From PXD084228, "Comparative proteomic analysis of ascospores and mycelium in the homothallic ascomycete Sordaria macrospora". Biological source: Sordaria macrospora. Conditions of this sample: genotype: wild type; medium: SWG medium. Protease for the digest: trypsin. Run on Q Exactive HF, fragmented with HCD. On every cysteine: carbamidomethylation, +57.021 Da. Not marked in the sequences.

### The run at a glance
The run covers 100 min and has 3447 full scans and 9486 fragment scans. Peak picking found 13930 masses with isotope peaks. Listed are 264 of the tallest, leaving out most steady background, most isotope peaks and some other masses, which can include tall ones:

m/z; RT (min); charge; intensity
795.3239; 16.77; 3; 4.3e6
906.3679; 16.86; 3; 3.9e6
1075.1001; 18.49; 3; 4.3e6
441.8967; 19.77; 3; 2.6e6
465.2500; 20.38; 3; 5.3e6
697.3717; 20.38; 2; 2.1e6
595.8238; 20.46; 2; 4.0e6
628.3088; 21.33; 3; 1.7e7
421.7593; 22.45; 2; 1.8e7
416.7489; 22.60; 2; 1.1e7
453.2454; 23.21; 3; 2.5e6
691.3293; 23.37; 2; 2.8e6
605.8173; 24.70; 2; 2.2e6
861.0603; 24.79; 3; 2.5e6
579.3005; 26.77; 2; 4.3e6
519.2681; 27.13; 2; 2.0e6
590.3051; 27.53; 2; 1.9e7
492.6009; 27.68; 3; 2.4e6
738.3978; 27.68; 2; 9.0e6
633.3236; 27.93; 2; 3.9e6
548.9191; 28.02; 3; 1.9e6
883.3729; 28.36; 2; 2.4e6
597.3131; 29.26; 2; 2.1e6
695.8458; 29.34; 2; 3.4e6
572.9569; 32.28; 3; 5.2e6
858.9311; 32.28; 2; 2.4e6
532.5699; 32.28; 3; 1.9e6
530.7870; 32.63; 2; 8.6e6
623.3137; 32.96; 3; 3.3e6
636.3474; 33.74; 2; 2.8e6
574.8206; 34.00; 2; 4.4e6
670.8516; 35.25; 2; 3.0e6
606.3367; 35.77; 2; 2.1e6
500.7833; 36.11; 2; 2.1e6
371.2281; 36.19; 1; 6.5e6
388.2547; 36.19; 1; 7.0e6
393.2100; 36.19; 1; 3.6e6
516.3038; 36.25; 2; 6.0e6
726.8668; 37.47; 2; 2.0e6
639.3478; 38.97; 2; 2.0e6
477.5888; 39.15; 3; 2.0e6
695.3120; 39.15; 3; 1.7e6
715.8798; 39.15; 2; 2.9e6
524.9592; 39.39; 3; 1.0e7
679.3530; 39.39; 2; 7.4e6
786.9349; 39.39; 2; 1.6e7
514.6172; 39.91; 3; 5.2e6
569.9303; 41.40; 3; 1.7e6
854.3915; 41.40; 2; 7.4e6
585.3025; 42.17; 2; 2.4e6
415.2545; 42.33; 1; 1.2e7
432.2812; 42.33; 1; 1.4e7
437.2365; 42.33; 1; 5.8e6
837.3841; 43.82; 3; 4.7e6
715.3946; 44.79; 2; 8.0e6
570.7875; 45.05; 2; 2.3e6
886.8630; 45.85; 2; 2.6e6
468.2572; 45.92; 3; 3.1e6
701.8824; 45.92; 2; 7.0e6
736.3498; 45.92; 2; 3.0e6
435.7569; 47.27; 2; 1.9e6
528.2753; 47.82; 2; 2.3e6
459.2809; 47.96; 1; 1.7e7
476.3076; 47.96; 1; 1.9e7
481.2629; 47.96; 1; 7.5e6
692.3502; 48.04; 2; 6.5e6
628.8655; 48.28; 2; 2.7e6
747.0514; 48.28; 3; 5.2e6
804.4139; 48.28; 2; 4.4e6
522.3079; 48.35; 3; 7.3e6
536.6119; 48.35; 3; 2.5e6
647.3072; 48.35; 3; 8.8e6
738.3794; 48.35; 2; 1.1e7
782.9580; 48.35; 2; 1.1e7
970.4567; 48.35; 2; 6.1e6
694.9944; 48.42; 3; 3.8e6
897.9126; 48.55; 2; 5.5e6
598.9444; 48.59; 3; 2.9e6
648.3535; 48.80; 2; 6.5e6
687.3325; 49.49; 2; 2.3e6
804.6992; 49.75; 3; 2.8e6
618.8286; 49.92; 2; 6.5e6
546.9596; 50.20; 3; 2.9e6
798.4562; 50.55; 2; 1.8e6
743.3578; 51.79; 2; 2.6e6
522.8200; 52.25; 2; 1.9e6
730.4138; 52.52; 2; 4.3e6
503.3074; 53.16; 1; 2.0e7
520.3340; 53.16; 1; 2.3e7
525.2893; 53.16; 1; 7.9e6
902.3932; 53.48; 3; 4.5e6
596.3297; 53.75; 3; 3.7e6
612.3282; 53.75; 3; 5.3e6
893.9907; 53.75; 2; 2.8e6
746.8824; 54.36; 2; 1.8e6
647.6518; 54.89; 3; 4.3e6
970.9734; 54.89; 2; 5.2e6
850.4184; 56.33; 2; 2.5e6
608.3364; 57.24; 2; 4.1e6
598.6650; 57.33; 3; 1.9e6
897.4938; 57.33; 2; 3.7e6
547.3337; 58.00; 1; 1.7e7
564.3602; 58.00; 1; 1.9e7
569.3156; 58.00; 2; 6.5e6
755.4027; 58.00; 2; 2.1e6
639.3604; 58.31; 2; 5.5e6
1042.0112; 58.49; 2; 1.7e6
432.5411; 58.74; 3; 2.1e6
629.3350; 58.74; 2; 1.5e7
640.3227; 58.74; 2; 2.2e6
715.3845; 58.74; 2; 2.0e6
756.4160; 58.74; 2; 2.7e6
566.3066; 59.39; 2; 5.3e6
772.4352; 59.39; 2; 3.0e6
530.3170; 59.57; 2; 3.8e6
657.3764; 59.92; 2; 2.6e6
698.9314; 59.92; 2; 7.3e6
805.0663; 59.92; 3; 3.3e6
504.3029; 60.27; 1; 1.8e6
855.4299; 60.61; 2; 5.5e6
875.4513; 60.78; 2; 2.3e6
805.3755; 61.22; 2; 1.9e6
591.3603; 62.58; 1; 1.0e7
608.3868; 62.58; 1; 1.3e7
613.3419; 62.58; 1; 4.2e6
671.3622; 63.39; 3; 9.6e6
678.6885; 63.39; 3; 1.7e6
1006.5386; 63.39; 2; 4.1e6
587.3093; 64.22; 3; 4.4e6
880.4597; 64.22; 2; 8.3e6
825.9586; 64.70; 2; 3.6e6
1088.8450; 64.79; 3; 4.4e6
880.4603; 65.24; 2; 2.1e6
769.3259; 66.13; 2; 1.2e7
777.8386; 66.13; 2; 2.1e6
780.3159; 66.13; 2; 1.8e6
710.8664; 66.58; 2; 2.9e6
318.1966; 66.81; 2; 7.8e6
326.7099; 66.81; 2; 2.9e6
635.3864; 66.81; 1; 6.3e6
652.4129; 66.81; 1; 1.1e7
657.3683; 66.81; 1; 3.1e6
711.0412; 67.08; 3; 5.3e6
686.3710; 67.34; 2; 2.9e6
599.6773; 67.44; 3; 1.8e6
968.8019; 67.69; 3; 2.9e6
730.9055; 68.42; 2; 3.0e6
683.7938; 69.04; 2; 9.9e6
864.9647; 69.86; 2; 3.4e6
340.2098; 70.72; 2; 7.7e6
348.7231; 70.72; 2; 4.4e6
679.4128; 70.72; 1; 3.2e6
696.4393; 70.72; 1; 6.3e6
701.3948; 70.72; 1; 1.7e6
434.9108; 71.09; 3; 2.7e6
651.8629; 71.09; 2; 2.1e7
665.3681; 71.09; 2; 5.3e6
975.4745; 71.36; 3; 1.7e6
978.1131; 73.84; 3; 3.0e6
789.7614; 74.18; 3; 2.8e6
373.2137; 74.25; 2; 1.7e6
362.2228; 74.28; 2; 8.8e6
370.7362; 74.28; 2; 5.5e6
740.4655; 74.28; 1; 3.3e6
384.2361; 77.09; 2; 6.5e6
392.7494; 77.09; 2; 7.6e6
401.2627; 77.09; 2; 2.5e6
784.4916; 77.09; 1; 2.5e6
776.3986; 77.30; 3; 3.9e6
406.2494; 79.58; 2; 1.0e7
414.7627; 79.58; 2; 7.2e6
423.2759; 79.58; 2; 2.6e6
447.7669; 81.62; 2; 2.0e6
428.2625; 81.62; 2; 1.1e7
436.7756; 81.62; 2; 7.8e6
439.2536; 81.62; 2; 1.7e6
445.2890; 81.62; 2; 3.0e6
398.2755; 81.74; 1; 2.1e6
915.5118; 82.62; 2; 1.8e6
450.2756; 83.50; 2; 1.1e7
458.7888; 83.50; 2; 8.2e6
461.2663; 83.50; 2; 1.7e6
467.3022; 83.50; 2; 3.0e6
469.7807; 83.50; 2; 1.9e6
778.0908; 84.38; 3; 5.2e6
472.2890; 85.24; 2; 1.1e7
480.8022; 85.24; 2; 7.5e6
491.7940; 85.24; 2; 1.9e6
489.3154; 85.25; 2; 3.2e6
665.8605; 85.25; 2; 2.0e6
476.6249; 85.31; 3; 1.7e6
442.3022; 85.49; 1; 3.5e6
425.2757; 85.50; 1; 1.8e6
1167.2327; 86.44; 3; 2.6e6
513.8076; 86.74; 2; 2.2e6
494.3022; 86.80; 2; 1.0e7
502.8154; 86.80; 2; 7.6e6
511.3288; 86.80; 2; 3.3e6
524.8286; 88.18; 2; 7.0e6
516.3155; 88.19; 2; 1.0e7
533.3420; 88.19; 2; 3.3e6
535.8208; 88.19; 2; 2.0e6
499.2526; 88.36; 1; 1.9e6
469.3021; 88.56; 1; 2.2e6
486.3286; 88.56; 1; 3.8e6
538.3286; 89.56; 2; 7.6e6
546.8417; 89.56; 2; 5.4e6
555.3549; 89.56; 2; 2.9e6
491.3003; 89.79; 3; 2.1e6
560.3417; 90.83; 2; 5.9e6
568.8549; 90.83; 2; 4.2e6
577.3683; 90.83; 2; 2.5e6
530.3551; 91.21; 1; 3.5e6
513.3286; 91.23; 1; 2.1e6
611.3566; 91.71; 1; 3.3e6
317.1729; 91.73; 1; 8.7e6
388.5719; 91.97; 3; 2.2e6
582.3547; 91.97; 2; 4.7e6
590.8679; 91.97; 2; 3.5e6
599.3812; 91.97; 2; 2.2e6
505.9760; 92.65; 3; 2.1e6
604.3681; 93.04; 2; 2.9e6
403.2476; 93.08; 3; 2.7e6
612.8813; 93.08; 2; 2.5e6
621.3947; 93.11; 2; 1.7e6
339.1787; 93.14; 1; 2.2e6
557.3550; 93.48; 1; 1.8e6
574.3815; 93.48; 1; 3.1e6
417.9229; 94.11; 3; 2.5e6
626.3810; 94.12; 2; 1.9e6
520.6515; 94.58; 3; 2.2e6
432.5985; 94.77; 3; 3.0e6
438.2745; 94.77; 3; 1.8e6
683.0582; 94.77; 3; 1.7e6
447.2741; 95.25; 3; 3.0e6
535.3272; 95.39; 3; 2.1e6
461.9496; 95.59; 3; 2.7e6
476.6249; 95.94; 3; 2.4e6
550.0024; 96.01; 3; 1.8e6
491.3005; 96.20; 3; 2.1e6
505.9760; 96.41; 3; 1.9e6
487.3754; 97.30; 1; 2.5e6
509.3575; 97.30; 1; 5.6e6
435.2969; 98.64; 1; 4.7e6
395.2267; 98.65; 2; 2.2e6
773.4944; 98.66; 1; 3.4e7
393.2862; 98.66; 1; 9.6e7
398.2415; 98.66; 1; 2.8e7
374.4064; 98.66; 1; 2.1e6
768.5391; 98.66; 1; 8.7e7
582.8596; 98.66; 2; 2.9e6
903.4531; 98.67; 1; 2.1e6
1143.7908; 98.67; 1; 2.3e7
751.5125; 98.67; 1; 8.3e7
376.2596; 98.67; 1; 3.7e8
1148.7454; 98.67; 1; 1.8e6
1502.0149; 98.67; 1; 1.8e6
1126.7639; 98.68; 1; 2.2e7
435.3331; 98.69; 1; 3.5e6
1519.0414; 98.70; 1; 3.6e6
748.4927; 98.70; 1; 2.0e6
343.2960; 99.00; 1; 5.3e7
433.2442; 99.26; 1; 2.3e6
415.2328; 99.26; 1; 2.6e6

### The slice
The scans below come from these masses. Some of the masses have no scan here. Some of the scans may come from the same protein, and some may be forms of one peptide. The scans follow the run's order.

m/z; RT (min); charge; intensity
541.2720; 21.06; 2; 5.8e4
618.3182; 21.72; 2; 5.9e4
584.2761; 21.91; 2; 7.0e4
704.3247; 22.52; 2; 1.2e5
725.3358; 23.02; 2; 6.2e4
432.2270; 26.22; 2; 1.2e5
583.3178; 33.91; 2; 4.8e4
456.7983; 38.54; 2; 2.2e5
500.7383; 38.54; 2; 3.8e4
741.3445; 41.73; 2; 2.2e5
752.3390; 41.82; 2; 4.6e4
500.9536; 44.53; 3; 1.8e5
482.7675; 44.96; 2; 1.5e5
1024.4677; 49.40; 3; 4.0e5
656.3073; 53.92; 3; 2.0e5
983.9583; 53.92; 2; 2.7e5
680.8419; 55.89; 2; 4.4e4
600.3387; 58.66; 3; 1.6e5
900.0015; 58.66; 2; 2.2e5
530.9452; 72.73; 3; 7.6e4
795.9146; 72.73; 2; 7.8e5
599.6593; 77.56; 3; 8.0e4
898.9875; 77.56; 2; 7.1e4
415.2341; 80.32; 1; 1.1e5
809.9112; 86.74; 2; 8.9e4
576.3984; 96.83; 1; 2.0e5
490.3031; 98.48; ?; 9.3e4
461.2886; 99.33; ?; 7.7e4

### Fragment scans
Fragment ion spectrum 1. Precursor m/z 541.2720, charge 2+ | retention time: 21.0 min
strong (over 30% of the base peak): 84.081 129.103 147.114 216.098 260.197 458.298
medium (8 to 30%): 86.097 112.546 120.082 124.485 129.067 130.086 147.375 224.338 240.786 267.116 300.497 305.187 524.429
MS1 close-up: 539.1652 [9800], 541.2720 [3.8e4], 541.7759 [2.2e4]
Marked peaks:
m/z 147.114: y(1)
m/z 260.197: y(2)
m/z 458.298: y(4)
m/z 216.098: b(2)
m/z 129.103: y(1)-H2O
m/z 130.086: y(1)-NH3
m/z 84.081: K-NH3 immonium
m/z 86.097: L/I immonium
m/z 120.082: F immonium
Sequence: TNM(ox)FNPTIK
ID confidence: 0.99
Protein: Eukaryotic translation initiation factor 3 subunit L (SMACR_00095, A0A8S8ZTP2)

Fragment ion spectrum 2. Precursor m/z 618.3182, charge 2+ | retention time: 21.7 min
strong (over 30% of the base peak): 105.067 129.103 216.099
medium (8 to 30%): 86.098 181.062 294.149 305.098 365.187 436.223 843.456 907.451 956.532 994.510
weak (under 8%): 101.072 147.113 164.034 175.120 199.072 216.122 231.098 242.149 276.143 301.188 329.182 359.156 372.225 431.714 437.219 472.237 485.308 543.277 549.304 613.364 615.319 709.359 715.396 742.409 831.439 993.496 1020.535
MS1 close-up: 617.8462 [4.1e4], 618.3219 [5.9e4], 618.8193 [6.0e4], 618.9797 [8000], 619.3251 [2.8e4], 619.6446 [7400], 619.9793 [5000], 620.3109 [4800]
Marked peaks:
m/z 147.113: y(1)
m/z 294.149: y(2)
m/z 365.187: y(3)
m/z 436.223: y(4)
m/z 549.304: y(5)
m/z 907.451: y(8)
m/z 1020.535: y(9)
m/z 216.099: b(2)
m/z 329.182: b(3)
m/z 129.103: y(1)-H2O
m/z 372.225: y(4)-CH4SO
m/z 485.308: y(5)-CH4SO
m/z 613.364: y(6)-CH4SO
m/z 742.409: y(7)-CH4SO
m/z 843.456: y(8)-CH4SO
m/z 199.072: b(2)-NH3
m/z 301.188: a(3)
m/z 231.098: internal TE
m/z 242.149: internal QI
m/z 359.156: internal TEQ
m/z 472.237: internal QITE
m/z 86.098: L/I immonium
m/z 101.072: Q immonium
Sequence: SQITEQLAAM(ox)K
ID confidence: 0.99
Protein: Eukaryotic translation initiation factor 3 subunit L (SMACR_00095, A0A8S8ZTP2)

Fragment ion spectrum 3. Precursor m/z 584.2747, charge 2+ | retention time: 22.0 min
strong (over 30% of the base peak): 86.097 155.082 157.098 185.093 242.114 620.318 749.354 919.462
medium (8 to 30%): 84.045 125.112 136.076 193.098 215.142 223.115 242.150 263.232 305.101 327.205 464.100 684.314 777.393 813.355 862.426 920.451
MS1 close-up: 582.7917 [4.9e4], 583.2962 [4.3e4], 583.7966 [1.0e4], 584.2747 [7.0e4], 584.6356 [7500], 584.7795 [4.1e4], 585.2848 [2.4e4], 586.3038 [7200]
Marked peaks:
m/z 684.314: y(5)
m/z 813.355: y(6)
m/z 185.093: b(2)
m/z 242.114: b(3)
m/z 620.318: y(5)-CH4SO
m/z 749.354: y(6)-CH4SO
m/z 919.462: y(8)-CH4SO
m/z 157.098: a(2)
m/z 155.082: internal PG
m/z 84.045: E-H2O immonium
m/z 86.097: L/I immonium
m/z 136.076: Y immonium
Sequence: SPGLEQYAM(ox)R
ID confidence: 0.90
Protein: T-complex protein 1 subunit epsilon (SMACR_06155, A0A8S8ZFU0)

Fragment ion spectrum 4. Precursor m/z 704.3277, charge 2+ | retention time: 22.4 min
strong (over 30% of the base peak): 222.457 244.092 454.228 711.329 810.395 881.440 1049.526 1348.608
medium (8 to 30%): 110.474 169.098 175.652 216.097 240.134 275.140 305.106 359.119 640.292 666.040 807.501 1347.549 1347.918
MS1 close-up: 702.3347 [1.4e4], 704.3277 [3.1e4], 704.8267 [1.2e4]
Marked peaks:
m/z 454.228: y(4)
m/z 640.292: y(6)
m/z 711.329: y(7)
m/z 810.395: y(8)
m/z 881.440: y(9)
m/z 1049.526: y(11)
m/z 244.092: b(2)
m/z 359.119: b(3)
m/z 216.097: a(2)
m/z 169.098: internal PA
m/z 240.134: internal PAA
Sequence: NEDPAAVAGEYGSK
ID confidence: 0.99
Protein: Eukaryotic translation initiation factor 3 subunit L (SMACR_00095, A0A8S8ZTP2)

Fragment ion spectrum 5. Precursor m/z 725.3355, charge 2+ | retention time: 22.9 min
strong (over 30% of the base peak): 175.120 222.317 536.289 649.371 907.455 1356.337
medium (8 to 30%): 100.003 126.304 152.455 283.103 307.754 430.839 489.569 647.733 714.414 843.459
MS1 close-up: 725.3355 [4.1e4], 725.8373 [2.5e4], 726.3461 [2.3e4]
Marked peaks:
m/z 175.120: y(1)
m/z 536.289: y(4)
m/z 649.371: y(5)
m/z 907.455: y(7)
m/z 714.414: y(6)-CH4SO
m/z 843.459: y(7)-CH4SO
m/z 283.103: b(3)-NH3
Sequence: QGNNEEEITM(ox)LR
ID confidence: 0.90
Protein: Eukaryotic translation initiation factor 3 subunit L (SMACR_00095, A0A8S8ZTP2)

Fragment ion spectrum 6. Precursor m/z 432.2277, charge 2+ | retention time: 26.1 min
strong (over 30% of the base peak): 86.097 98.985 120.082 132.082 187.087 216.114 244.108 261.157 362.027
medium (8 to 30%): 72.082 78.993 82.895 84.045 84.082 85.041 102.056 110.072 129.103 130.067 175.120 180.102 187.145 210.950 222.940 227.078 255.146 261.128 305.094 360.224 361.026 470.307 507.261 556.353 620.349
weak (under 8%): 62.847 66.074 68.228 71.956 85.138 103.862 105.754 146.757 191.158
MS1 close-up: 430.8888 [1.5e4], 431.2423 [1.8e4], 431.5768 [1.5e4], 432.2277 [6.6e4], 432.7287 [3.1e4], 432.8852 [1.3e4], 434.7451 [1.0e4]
Marked peaks:
m/z 261.157: y(2)
m/z 360.224: y(3)
m/z 507.261: y(4)
m/z 620.349: y(5)
m/z 244.108: b(2)
m/z 129.103: y(1)-H2O
m/z 216.114: a(2)
m/z 261.128: internal LM(ox)
m/z 72.082: V immonium
m/z 84.082: K-NH3 immonium
m/z 86.097: L/I immonium
Sequence: GWLM(ox)VNK
ID confidence: 0.99
Protein: Eukaryotic translation initiation factor 3 subunit L (SMACR_00095, A0A8S8ZTP2)

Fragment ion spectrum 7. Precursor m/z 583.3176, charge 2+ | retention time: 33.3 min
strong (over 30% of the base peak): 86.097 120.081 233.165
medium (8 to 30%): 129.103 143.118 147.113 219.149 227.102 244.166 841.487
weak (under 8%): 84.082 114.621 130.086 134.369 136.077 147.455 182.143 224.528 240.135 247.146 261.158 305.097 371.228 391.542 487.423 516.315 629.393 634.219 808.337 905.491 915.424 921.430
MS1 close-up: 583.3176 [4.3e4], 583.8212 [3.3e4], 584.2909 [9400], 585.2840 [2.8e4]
Marked peaks:
m/z 147.113: y(1)
m/z 516.315: y(4)
m/z 629.393: y(5)
m/z 905.491: y(7)
m/z 261.158: b(2)
m/z 129.103: y(1)-H2O
m/z 130.086: y(1)-NH3
m/z 371.228: y(3)-NH3
m/z 233.165: a(2)
m/z 84.082: K-NH3 immonium
m/z 86.097: L/I immonium
m/z 120.081: F immonium
Sequence: FIEM(ox)IQQIK
ID confidence: 0.95
Protein: T-complex protein 1 subunit epsilon (SMACR_06155, A0A8S8ZFU0)

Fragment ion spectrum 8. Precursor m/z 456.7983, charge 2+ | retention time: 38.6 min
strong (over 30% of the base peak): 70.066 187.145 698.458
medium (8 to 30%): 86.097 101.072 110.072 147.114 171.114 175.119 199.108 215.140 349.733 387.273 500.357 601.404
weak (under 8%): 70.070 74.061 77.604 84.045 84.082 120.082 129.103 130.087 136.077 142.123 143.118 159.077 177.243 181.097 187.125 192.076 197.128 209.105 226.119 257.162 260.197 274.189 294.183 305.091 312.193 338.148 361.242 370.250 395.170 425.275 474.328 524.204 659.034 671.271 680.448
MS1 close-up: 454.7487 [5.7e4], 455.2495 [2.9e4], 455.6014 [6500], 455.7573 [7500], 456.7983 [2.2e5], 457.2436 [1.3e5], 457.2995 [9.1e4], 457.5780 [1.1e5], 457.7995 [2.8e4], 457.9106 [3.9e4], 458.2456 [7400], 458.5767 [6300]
Marked peaks:
m/z 175.119: y(1)
m/z 274.189: y(2)
m/z 387.273: y(3)
m/z 500.357: y(4)
m/z 601.404: y(5)
m/z 698.458: y(6)
m/z 349.733: y(6)++
m/z 215.140: b(2)
m/z 312.193: b(3)
m/z 257.162: y(2)-NH3
m/z 370.250: y(3)-NH3
m/z 680.448: y(6)-H2O
m/z 197.128: b(2)-H2O
m/z 294.183: b(3)-H2O
m/z 74.061: a(1)
m/z 187.145: a(2)
m/z 171.114: internal PT-CO
m/z 181.097: internal PT-H2O
m/z 199.108: internal PT
m/z 425.275: internal LPTL
m/z 70.066: P immonium
m/z 86.097: L/I immonium
Sequence: TLPTLIVR
ID confidence: 0.90

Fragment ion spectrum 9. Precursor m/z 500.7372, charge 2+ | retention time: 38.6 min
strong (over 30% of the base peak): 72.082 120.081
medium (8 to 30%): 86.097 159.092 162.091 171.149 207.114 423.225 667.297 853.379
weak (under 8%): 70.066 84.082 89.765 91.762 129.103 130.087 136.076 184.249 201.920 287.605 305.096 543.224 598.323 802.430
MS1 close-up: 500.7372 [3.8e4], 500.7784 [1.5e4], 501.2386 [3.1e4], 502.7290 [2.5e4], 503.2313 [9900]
Marked peaks:
m/z 423.225: y(3)
m/z 667.297: y(5)
m/z 853.379: y(7)
m/z 129.103: y(1)-H2O
m/z 130.087: y(1)-NH3
m/z 207.114: a(2)
m/z 72.082: V immonium
m/z 84.082: K-NH3 immonium
m/z 120.081: F immonium
Sequence: FSVEDFEK
ID confidence: 0.90
Protein: Rds1 protein (SMACR_08763, A0A8S8ZGN4)

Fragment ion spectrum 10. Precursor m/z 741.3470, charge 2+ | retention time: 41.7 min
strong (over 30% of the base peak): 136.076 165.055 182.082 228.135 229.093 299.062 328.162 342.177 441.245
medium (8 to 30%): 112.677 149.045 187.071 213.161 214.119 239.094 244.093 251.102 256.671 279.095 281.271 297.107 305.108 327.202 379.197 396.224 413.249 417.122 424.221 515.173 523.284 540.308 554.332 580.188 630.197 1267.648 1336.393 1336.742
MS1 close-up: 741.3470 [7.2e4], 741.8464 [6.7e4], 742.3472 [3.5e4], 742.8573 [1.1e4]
Marked peaks:
m/z 182.082: y(1)
m/z 297.107: y(2)
m/z 228.135: b(2)
m/z 342.177: b(3)
m/z 441.245: b(4)
m/z 554.332: b(5)
m/z 279.095: y(2)-H2O
m/z 580.188: y(5)-H2O
m/z 424.221: b(4)-NH3
m/z 413.249: a(4)
m/z 187.071: internal GE
m/z 213.161: internal VI
m/z 214.119: internal NV
m/z 229.093: internal NN
m/z 327.202: internal NVI
m/z 328.162: internal NNV
m/z 136.076: Y immonium
Sequence: INNVIVSGSGEDDY
ID confidence: 0.90
Protein: T-complex protein 1 subunit epsilon (SMACR_06155, A0A8S8ZFU0)

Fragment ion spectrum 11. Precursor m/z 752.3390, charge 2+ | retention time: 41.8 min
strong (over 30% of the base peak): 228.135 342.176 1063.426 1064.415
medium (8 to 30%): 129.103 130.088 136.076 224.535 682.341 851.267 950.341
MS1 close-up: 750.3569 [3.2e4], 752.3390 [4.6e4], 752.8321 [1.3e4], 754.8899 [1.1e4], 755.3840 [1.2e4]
Marked peaks:
m/z 851.267: y(8)
m/z 950.341: y(9)
m/z 1063.426: y(10)
m/z 228.135: b(2)
m/z 342.176: b(3)
m/z 136.076: Y immonium
Sequence: INNVIVSGSGEDDY plus a sodium ion in place of a proton (+21.982 Da), site not determined
ID confidence: 0.40
Protein: T-complex protein 1 subunit epsilon (SMACR_06155, A0A8S8ZFU0), if the peptide is right

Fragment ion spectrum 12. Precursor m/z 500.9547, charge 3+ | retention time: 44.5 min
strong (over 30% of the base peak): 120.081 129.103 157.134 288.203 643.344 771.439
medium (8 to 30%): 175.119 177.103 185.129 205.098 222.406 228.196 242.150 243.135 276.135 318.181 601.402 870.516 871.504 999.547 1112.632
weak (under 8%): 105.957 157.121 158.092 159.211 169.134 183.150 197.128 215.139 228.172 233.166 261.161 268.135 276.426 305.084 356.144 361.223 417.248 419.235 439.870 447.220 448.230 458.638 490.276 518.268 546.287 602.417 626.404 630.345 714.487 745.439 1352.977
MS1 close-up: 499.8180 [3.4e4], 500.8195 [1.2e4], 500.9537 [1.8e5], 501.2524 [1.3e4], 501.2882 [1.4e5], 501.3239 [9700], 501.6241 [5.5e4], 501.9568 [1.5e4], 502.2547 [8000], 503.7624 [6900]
Marked peaks:
m/z 175.119: y(1)
m/z 288.203: y(2)
m/z 417.248: y(3)
m/z 546.287: y(4)
m/z 643.344: y(5)
m/z 771.439: y(6)
m/z 870.516: y(7)
m/z 999.547: y(8)
m/z 1112.632: y(9)
m/z 630.345: y(10)++
m/z 185.129: b(2)
m/z 242.150: b(3)
m/z 158.092: y(1)-NH3
m/z 157.134: a(2)
m/z 177.103: internal GF-CO
m/z 205.098: internal GF
m/z 215.139: internal LE-CO
m/z 228.172: internal VK
m/z 233.166: internal FL-CO
m/z 243.135: internal LE
m/z 261.161: internal FL
m/z 276.135: internal AGF
m/z 318.181: internal GFL
m/z 356.144: internal PEE
m/z 120.081: F immonium
Sequence: LAGFLEVKPEELR
ID confidence: 0.99
Protein: Eukaryotic translation initiation factor 3 subunit L (SMACR_00095, A0A8S8ZTP2)

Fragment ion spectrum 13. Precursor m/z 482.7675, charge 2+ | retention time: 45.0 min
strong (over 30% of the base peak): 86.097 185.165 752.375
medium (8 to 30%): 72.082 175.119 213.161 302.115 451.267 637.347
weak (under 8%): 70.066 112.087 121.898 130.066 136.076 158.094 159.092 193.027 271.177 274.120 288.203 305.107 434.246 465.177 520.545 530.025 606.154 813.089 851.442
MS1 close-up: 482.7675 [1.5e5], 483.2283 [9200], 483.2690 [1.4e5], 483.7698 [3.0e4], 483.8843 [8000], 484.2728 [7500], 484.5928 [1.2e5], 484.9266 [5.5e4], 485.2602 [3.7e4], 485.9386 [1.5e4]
Marked peaks:
m/z 175.119: y(1)
m/z 288.203: y(2)
m/z 451.267: y(3)
m/z 637.347: y(4)
m/z 752.375: y(5)
m/z 851.442: y(6)
m/z 213.161: b(2)
m/z 158.094: y(1)-NH3
m/z 271.177: y(2)-NH3
m/z 185.165: a(2)
m/z 274.120: internal DW-CO
m/z 302.115: internal DW
m/z 465.177: internal DWY
m/z 72.082: V immonium
m/z 86.097: L/I immonium
m/z 112.087: R-NH3 immonium
m/z 136.076: Y immonium
m/z 159.092: W immonium
Sequence: LVDWYLR
ID confidence: 0.99
Protein: Eukaryotic translation initiation factor 3 subunit L (SMACR_00095, A0A8S8ZTP2)

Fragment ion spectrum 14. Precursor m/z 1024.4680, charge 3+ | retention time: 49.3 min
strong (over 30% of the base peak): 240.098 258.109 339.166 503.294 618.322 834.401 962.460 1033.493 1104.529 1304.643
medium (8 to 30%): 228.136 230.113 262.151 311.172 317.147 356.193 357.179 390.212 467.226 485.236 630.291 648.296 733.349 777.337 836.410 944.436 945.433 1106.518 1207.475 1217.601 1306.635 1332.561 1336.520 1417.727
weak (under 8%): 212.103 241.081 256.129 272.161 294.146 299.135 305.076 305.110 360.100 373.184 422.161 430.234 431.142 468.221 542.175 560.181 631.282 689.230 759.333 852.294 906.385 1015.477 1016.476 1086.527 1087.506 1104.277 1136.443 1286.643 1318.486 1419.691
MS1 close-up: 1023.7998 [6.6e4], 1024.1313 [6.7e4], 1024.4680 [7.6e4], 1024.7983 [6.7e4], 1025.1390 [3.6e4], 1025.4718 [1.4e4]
Marked peaks:
m/z 262.151: y(2)
m/z 390.212: y(3)
m/z 503.294: y(4)
m/z 618.322: y(5)
m/z 733.349: y(6)
m/z 834.401: y(7)
m/z 962.460: y(8)
m/z 1033.493: y(9)
m/z 1104.529: y(10)
m/z 1304.643: y(12)
m/z 1417.727: y(13)
m/z 258.109: b(2)
m/z 357.179: b(3)
m/z 485.236: b(4)
m/z 648.296: b(5)
m/z 777.337: b(6)
m/z 906.385: b(7)
m/z 1136.443: b(9)
m/z 1207.475: b(10)
m/z 1336.520: b(11)
m/z 373.184: y(3)-NH3
m/z 944.436: y(8)-H2O
m/z 945.433: y(8)-NH3
m/z 1015.477: y(9)-H2O
m/z 1086.527: y(10)-H2O
m/z 1087.506: y(10)-NH3
m/z 1286.643: y(12)-H2O
m/z 240.098: b(2)-H2O
m/z 241.081: b(2)-NH3
m/z 339.166: b(3)-H2O
m/z 467.226: b(4)-H2O
m/z 630.291: b(5)-H2O
m/z 759.333: b(6)-H2O
m/z 230.113: a(2)
m/z 228.136: internal QV
m/z 272.161: internal SLA
m/z 299.135: internal STQ-H2O
m/z 317.147: internal STQ
m/z 356.193: internal QVQ
m/z 431.142: internal EDDA
m/z 1016.476: y(9)-H2O 13C
Sequence: EQVQYEEDDAESTQLSLAAQTDDIQSR via the M+2 peak
ID confidence: 0.98
Protein: Eukaryotic translation initiation factor 3 subunit L (SMACR_00095, A0A8S8ZTP2)

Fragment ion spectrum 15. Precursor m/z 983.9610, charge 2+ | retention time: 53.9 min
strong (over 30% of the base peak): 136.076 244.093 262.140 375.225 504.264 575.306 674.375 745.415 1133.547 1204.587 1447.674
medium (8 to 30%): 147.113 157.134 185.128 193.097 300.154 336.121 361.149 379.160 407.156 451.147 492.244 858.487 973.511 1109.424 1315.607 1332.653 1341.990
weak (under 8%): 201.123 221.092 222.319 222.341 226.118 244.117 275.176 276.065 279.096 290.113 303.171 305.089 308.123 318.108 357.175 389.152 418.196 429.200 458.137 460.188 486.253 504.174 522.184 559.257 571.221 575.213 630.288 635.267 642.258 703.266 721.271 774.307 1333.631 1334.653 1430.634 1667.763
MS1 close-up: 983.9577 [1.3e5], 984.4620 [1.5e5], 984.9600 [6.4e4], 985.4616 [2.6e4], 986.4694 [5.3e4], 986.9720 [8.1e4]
Marked peaks:
m/z 147.113: y(1)
m/z 262.140: y(2)
m/z 375.225: y(3)
m/z 504.264: y(4)
m/z 575.306: y(5)
m/z 674.375: y(6)
m/z 745.415: y(7)
m/z 858.487: y(8)
m/z 973.511: y(9)
m/z 1133.547: y(10)
m/z 1204.587: y(11)
m/z 1332.653: y(12)
m/z 1447.674: y(13)
m/z 1667.763: y(15)
m/z 185.128: b(2)
m/z 300.154: b(3)
m/z 357.175: b(4)
m/z 635.267: b(6)
m/z 1109.424: b(10)
m/z 486.253: y(4)-H2O
m/z 1315.607: y(12)-NH3
m/z 1430.634: y(13)-NH3
m/z 157.134: a(2)
m/z 193.097: internal GY-CO
m/z 221.092: internal GY
m/z 244.093: internal DQ
m/z 276.065: internal CD
m/z 279.096: internal YD
m/z 336.121: internal DGY
m/z 389.152: internal CDI
m/z 407.156: internal YDQ
m/z 429.200: internal AELD
m/z 451.147: internal DGYD
m/z 460.188: internal ACDI
m/z 136.076: Y immonium
Sequence: IADGYDQACDIAVAELDK
ID confidence: 0.99
Protein: T-complex protein 1 subunit epsilon (SMACR_06155, A0A8S8ZFU0)

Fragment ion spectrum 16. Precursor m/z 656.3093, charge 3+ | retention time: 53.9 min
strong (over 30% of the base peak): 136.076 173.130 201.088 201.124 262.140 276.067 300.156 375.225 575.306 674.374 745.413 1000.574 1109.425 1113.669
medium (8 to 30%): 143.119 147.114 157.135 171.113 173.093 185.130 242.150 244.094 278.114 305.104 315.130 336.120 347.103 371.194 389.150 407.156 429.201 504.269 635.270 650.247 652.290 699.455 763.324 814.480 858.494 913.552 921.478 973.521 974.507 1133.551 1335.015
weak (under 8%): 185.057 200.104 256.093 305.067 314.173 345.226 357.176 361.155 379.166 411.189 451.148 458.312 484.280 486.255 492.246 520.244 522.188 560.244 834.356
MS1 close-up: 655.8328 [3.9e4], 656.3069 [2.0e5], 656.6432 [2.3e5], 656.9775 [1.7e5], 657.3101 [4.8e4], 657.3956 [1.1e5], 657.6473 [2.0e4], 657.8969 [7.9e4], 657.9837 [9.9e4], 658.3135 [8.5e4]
The same neutral mass as scan 15, in a different charge state and at about the same time. Shared peaks include scan 15's y(3), y(4), y(5), y(6), y(7), y(8), y(9) and y(10).
Marked peaks:
m/z 147.114: y(1)
m/z 262.140: y(2)
m/z 375.225: y(3)
m/z 504.269: y(4)
m/z 575.306: y(5)
m/z 674.374: y(6)
m/z 745.413: y(7)
m/z 858.494: y(8)
m/z 973.521: y(9)
m/z 1133.551: y(10)
m/z 185.130: b(2)
m/z 300.156: b(3)
m/z 357.176: b(4)
m/z 520.244: b(5)
m/z 635.270: b(6)
m/z 763.324: b(7)
m/z 834.356: b(8)
m/z 1109.425: b(10)
m/z 486.255: y(4)-H2O
m/z 157.135: a(2)
m/z 492.246: a(5)
m/z 143.119: internal AV-CO
m/z 171.113: internal AV
m/z 173.093: internal AE-CO
m/z 200.104: internal QA
m/z 201.088: internal AE
m/z 242.150: internal AVA
m/z 244.094: internal DQ
m/z 276.067: internal CD
m/z 314.173: internal AEL
m/z 315.130: internal DQA
m/z 336.120: internal DGY
m/z 347.103: internal ACD
m/z 371.194: internal AVAE
m/z 389.150: internal CDI
m/z 407.156: internal YDQ
m/z 429.201: internal AELD
m/z 451.148: internal DGYD
m/z 136.076: Y immonium
Sequence: IADGYDQACDIAVAELDK
ID confidence: 0.99
Protein: T-complex protein 1 subunit epsilon (SMACR_06155, A0A8S8ZFU0)

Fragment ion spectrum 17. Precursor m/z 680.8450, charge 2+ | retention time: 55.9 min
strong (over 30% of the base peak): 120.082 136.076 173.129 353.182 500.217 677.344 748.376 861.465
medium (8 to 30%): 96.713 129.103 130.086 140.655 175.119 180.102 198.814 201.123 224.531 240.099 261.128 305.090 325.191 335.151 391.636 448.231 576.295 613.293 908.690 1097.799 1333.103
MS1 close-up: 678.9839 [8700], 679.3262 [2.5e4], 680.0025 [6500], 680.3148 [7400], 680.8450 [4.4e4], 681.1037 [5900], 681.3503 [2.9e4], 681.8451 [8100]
Marked peaks:
m/z 175.119: y(1)
m/z 335.151: y(2)
m/z 448.231: y(3)
m/z 576.295: y(4)
m/z 677.344: y(5)
m/z 748.376: y(6)
m/z 861.465: y(7)
m/z 240.099: b(2)
m/z 353.182: b(3)
m/z 500.217: b(4)
m/z 613.293: b(5)
m/z 325.191: a(3)
m/z 261.128: internal LM(ox)
Sequence: (pyro)-QQLM(ox)LATQLCR
ID confidence: 0.90
Protein: T-complex protein 1 subunit epsilon (SMACR_06155, A0A8S8ZFU0)

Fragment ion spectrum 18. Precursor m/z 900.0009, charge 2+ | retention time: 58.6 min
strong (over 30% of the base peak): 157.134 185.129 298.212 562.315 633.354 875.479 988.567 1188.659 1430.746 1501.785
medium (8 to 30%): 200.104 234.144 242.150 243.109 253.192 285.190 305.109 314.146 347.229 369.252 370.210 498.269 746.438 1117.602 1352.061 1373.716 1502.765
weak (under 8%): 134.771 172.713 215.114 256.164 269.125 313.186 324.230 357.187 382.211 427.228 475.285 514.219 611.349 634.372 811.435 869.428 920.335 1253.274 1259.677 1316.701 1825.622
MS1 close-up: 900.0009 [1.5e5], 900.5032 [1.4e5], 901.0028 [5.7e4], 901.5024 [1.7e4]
Marked peaks:
m/z 234.144: y(2)
m/z 347.229: y(3)
m/z 475.285: y(4)
m/z 562.315: y(5)
m/z 633.354: y(6)
m/z 746.438: y(7)
m/z 875.479: y(8)
m/z 988.567: y(9)
m/z 1117.602: y(10)
m/z 1188.659: y(11)
m/z 1259.677: y(12)
m/z 1316.701: y(13)
m/z 1373.716: y(14)
m/z 1430.746: y(15)
m/z 1501.785: y(16)
m/z 185.129: b(2)
m/z 298.212: b(3)
m/z 369.252: b(4)
m/z 611.349: b(8)
m/z 811.435: b(10)
m/z 157.134: a(2)
m/z 200.104: internal GAA
m/z 242.150: internal QL
m/z 243.109: internal AGGG
Sequence: ALIAGGGAAEIEIASQLSK
ID confidence: 0.99
Protein: T-complex protein 1 subunit delta (SMACR_00605, A0A8S8ZHD3)

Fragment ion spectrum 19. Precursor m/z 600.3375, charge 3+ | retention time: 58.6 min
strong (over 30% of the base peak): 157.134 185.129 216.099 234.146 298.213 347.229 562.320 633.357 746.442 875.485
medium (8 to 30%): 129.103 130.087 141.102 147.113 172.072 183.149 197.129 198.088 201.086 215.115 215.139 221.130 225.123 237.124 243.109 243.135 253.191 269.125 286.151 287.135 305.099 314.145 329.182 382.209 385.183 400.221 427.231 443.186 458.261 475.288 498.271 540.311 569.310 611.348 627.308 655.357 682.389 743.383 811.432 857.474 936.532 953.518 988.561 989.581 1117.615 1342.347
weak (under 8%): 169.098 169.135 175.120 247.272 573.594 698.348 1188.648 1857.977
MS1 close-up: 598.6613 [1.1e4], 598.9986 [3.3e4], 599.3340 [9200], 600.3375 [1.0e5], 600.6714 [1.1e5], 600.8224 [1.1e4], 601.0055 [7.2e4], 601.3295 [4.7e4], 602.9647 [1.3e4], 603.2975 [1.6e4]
The same neutral mass as scan 18, in a different charge state and at about the same time. Shared peaks include that scan's y(4), y(5), y(6), y(7), y(8), y(9), y(10) and y(11).
Marked peaks:
m/z 147.113: y(1)
m/z 234.146: y(2)
m/z 347.229: y(3)
m/z 475.288: y(4)
m/z 562.320: y(5)
m/z 633.357: y(6)
m/z 746.442: y(7)
m/z 875.485: y(8)
m/z 988.561: y(9)
m/z 1117.615: y(10)
m/z 1188.648: y(11)
m/z 185.129: b(2)
m/z 298.213: b(3)
m/z 540.311: b(7)
m/z 611.348: b(8)
m/z 682.389: b(9)
m/z 811.432: b(10)
m/z 129.103: y(1)-H2O
m/z 130.087: y(1)-NH3
m/z 458.261: y(4)-NH3
m/z 857.474: y(8)-H2O
m/z 157.134: a(2)
m/z 172.072: internal GGG
m/z 198.088: internal SQ-H2O
m/z 201.086: internal AE
m/z 215.139: internal EI-CO
m/z 216.099: internal SQ
m/z 225.123: internal EI-H2O
m/z 243.109: internal AGGG
m/z 243.135: internal EI
m/z 269.125: internal ASQ-H2O
m/z 287.135: internal ASQ
m/z 329.182: internal SQL
m/z 400.221: internal IASQ
Sequence: ALIAGGGAAEIEIASQLSK
ID confidence: 0.99
Protein: T-complex protein 1 subunit delta (SMACR_00605, A0A8S8ZHD3)

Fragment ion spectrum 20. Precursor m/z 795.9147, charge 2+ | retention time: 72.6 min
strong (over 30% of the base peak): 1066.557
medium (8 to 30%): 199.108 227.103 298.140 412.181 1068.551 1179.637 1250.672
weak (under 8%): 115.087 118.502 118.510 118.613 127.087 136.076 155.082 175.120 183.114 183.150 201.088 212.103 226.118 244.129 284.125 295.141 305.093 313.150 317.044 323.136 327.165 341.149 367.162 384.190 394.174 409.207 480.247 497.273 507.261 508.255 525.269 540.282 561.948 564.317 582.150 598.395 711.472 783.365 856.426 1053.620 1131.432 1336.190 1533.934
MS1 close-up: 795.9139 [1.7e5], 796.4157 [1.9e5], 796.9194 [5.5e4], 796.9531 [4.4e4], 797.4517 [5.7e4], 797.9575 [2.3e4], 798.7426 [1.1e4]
Marked peaks:
m/z 175.120: y(1)
m/z 564.317: y(4)
m/z 856.426: y(6)
m/z 1066.557: y(8)
m/z 1179.637: y(9)
m/z 1250.672: y(10)
m/z 212.103: b(3)
m/z 341.149: b(4)
m/z 412.181: b(5)
m/z 525.269: b(6)
m/z 323.136: b(4)-H2O
m/z 394.174: b(5)-H2O
m/z 507.261: b(6)-H2O
m/z 313.150: a(4)
m/z 384.190: a(5)
m/z 497.273: a(6)
m/z 127.087: internal GP-CO
m/z 155.082: internal GP
m/z 199.108: internal PE-CO
m/z 201.088: internal EA
m/z 227.103: internal PE
m/z 284.125: internal GPE
m/z 298.140: internal PEA
m/z 136.076: Y immonium
Sequence: GGPEALPIYEELFR
ID confidence: 0.99
Protein: Eukaryotic translation initiation factor 3 subunit L (SMACR_00095, A0A8S8ZTP2)

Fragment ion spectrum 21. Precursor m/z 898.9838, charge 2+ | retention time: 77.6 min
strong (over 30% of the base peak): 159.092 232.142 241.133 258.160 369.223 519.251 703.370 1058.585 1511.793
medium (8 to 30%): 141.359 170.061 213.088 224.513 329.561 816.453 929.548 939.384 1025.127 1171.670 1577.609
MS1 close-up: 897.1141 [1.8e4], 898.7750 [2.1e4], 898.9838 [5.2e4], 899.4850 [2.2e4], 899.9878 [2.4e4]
Marked peaks:
m/z 232.142: y(2)
m/z 519.251: y(5)
m/z 703.370: y(7)
m/z 816.453: y(8)
m/z 929.548: y(9)
m/z 1058.585: y(10)
m/z 1171.670: y(11)
m/z 1511.793: y(15)
m/z 258.160: a(2)
m/z 159.092: W immonium
Sequence: WVGGPEIELIAIATN(deam)GR
ID confidence: 0.99
Protein: T-complex protein 1 subunit epsilon (SMACR_06155, A0A8S8ZFU0)

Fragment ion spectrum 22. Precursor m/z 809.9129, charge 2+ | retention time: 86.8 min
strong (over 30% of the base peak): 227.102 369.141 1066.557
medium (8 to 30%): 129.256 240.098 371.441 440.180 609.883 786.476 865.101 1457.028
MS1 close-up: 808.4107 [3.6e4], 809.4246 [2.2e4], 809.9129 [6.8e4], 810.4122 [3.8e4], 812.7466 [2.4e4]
Marked peaks:
m/z 1066.557: y(8)
m/z 240.098: b(3)
m/z 369.141: b(4)
m/z 440.180: b(5)
m/z 227.102: internal PE
Sequence: (fo)-GGPEALPIYEELFR
ID confidence: 0.40
Protein: Eukaryotic translation initiation factor 3 subunit L (SMACR_00095, A0A8S8ZTP2), if the peptide is right

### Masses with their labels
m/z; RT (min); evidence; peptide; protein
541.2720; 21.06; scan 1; TNM(ox)FNPTIK; Eukaryotic translation initiation factor 3 subunit L (A0A8S8ZTP2)
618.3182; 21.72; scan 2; SQITEQLAAM(ox)K; Eukaryotic translation initiation factor 3 subunit L (A0A8S8ZTP2)
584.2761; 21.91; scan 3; SPGLEQYAM(ox)R; T-complex protein 1 subunit epsilon (A0A8S8ZFU0)
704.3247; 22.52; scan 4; NEDPAAVAGEYGSK; Eukaryotic translation initiation factor 3 subunit L (A0A8S8ZTP2)
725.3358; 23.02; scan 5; QGNNEEEITM(ox)LR; Eukaryotic translation initiation factor 3 subunit L (A0A8S8ZTP2)
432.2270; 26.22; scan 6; GWLM(ox)VNK; Eukaryotic translation initiation factor 3 subunit L (A0A8S8ZTP2)
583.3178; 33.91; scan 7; FIEM(ox)IQQIK; T-complex protein 1 subunit epsilon (A0A8S8ZFU0)
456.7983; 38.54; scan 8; TLPTLIVR; -
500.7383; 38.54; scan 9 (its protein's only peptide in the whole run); FSVEDFEK; Rds1 protein (A0A8S8ZGN4) (rests on one peptide)
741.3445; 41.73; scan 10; INNVIVSGSGEDDY; T-complex protein 1 subunit epsilon (A0A8S8ZFU0)
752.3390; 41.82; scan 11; INNVIVSGSGEDDY with a sodium ion in place of a proton (+21.982 Da); the site is not settled (only a guess); T-complex protein 1 subunit epsilon (A0A8S8ZFU0), if the peptide is right
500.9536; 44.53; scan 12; LAGFLEVKPEELR; Eukaryotic translation initiation factor 3 subunit L (A0A8S8ZTP2)
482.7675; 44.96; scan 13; LVDWYLR; Eukaryotic translation initiation factor 3 subunit L (A0A8S8ZTP2)
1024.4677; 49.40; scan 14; EQVQYEEDDAESTQLSLAAQTDDIQSR via the M+2 peak; Eukaryotic translation initiation factor 3 subunit L (A0A8S8ZTP2)
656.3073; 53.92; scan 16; IADGYDQACDIAVAELDK; T-complex protein 1 subunit epsilon (A0A8S8ZFU0)
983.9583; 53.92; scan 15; IADGYDQACDIAVAELDK; T-complex protein 1 subunit epsilon (A0A8S8ZFU0)
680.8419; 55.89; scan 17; (pyro)-QQLM(ox)LATQLCR; T-complex protein 1 subunit epsilon (A0A8S8ZFU0)
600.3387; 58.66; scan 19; ALIAGGGAAEIEIASQLSK; T-complex protein 1 subunit delta (A0A8S8ZHD3)
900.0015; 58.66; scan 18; ALIAGGGAAEIEIASQLSK; T-complex protein 1 subunit delta (A0A8S8ZHD3)
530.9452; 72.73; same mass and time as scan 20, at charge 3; GGPEALPIYEELFR; Eukaryotic translation initiation factor 3 subunit L (A0A8S8ZTP2)
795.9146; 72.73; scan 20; GGPEALPIYEELFR; Eukaryotic translation initiation factor 3 subunit L (A0A8S8ZTP2)
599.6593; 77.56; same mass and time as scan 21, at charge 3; WVGGPEIELIAIATN(deam)GR; T-complex protein 1 subunit epsilon (A0A8S8ZFU0)
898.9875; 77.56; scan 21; WVGGPEIELIAIATN(deam)GR; T-complex protein 1 subunit epsilon (A0A8S8ZFU0)
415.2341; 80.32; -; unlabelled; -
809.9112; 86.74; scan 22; (fo)-GGPEALPIYEELFR (only a guess); Eukaryotic translation initiation factor 3 subunit L (A0A8S8ZTP2), if the peptide is right
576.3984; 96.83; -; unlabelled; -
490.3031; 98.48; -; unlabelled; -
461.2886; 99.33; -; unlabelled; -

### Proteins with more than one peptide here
- Scans 1, 2, 4, 5, 6, 12, 13, 14 and 20: 9 peptides of Eukaryotic translation initiation factor 3 subunit L (SMACR_00095, A0A8S8ZTP2). These scans cover residues 31-57, 129-140, 162-172, 174-187, 326-339, 376-384, 398-417 and 461-467 of its 474 residues. Scan 22 may belong here too.
- Scans 3, 7, 10, 15, 16, 17 and 21: 6 peptides of T-complex protein 1 subunit epsilon (SMACR_06155, A0A8S8ZFU0). These scans cover residues 138-155, 290-298, 329-345, 445-454, 522-532 and 537-550 of its 550 residues. Scan 11 may belong here too.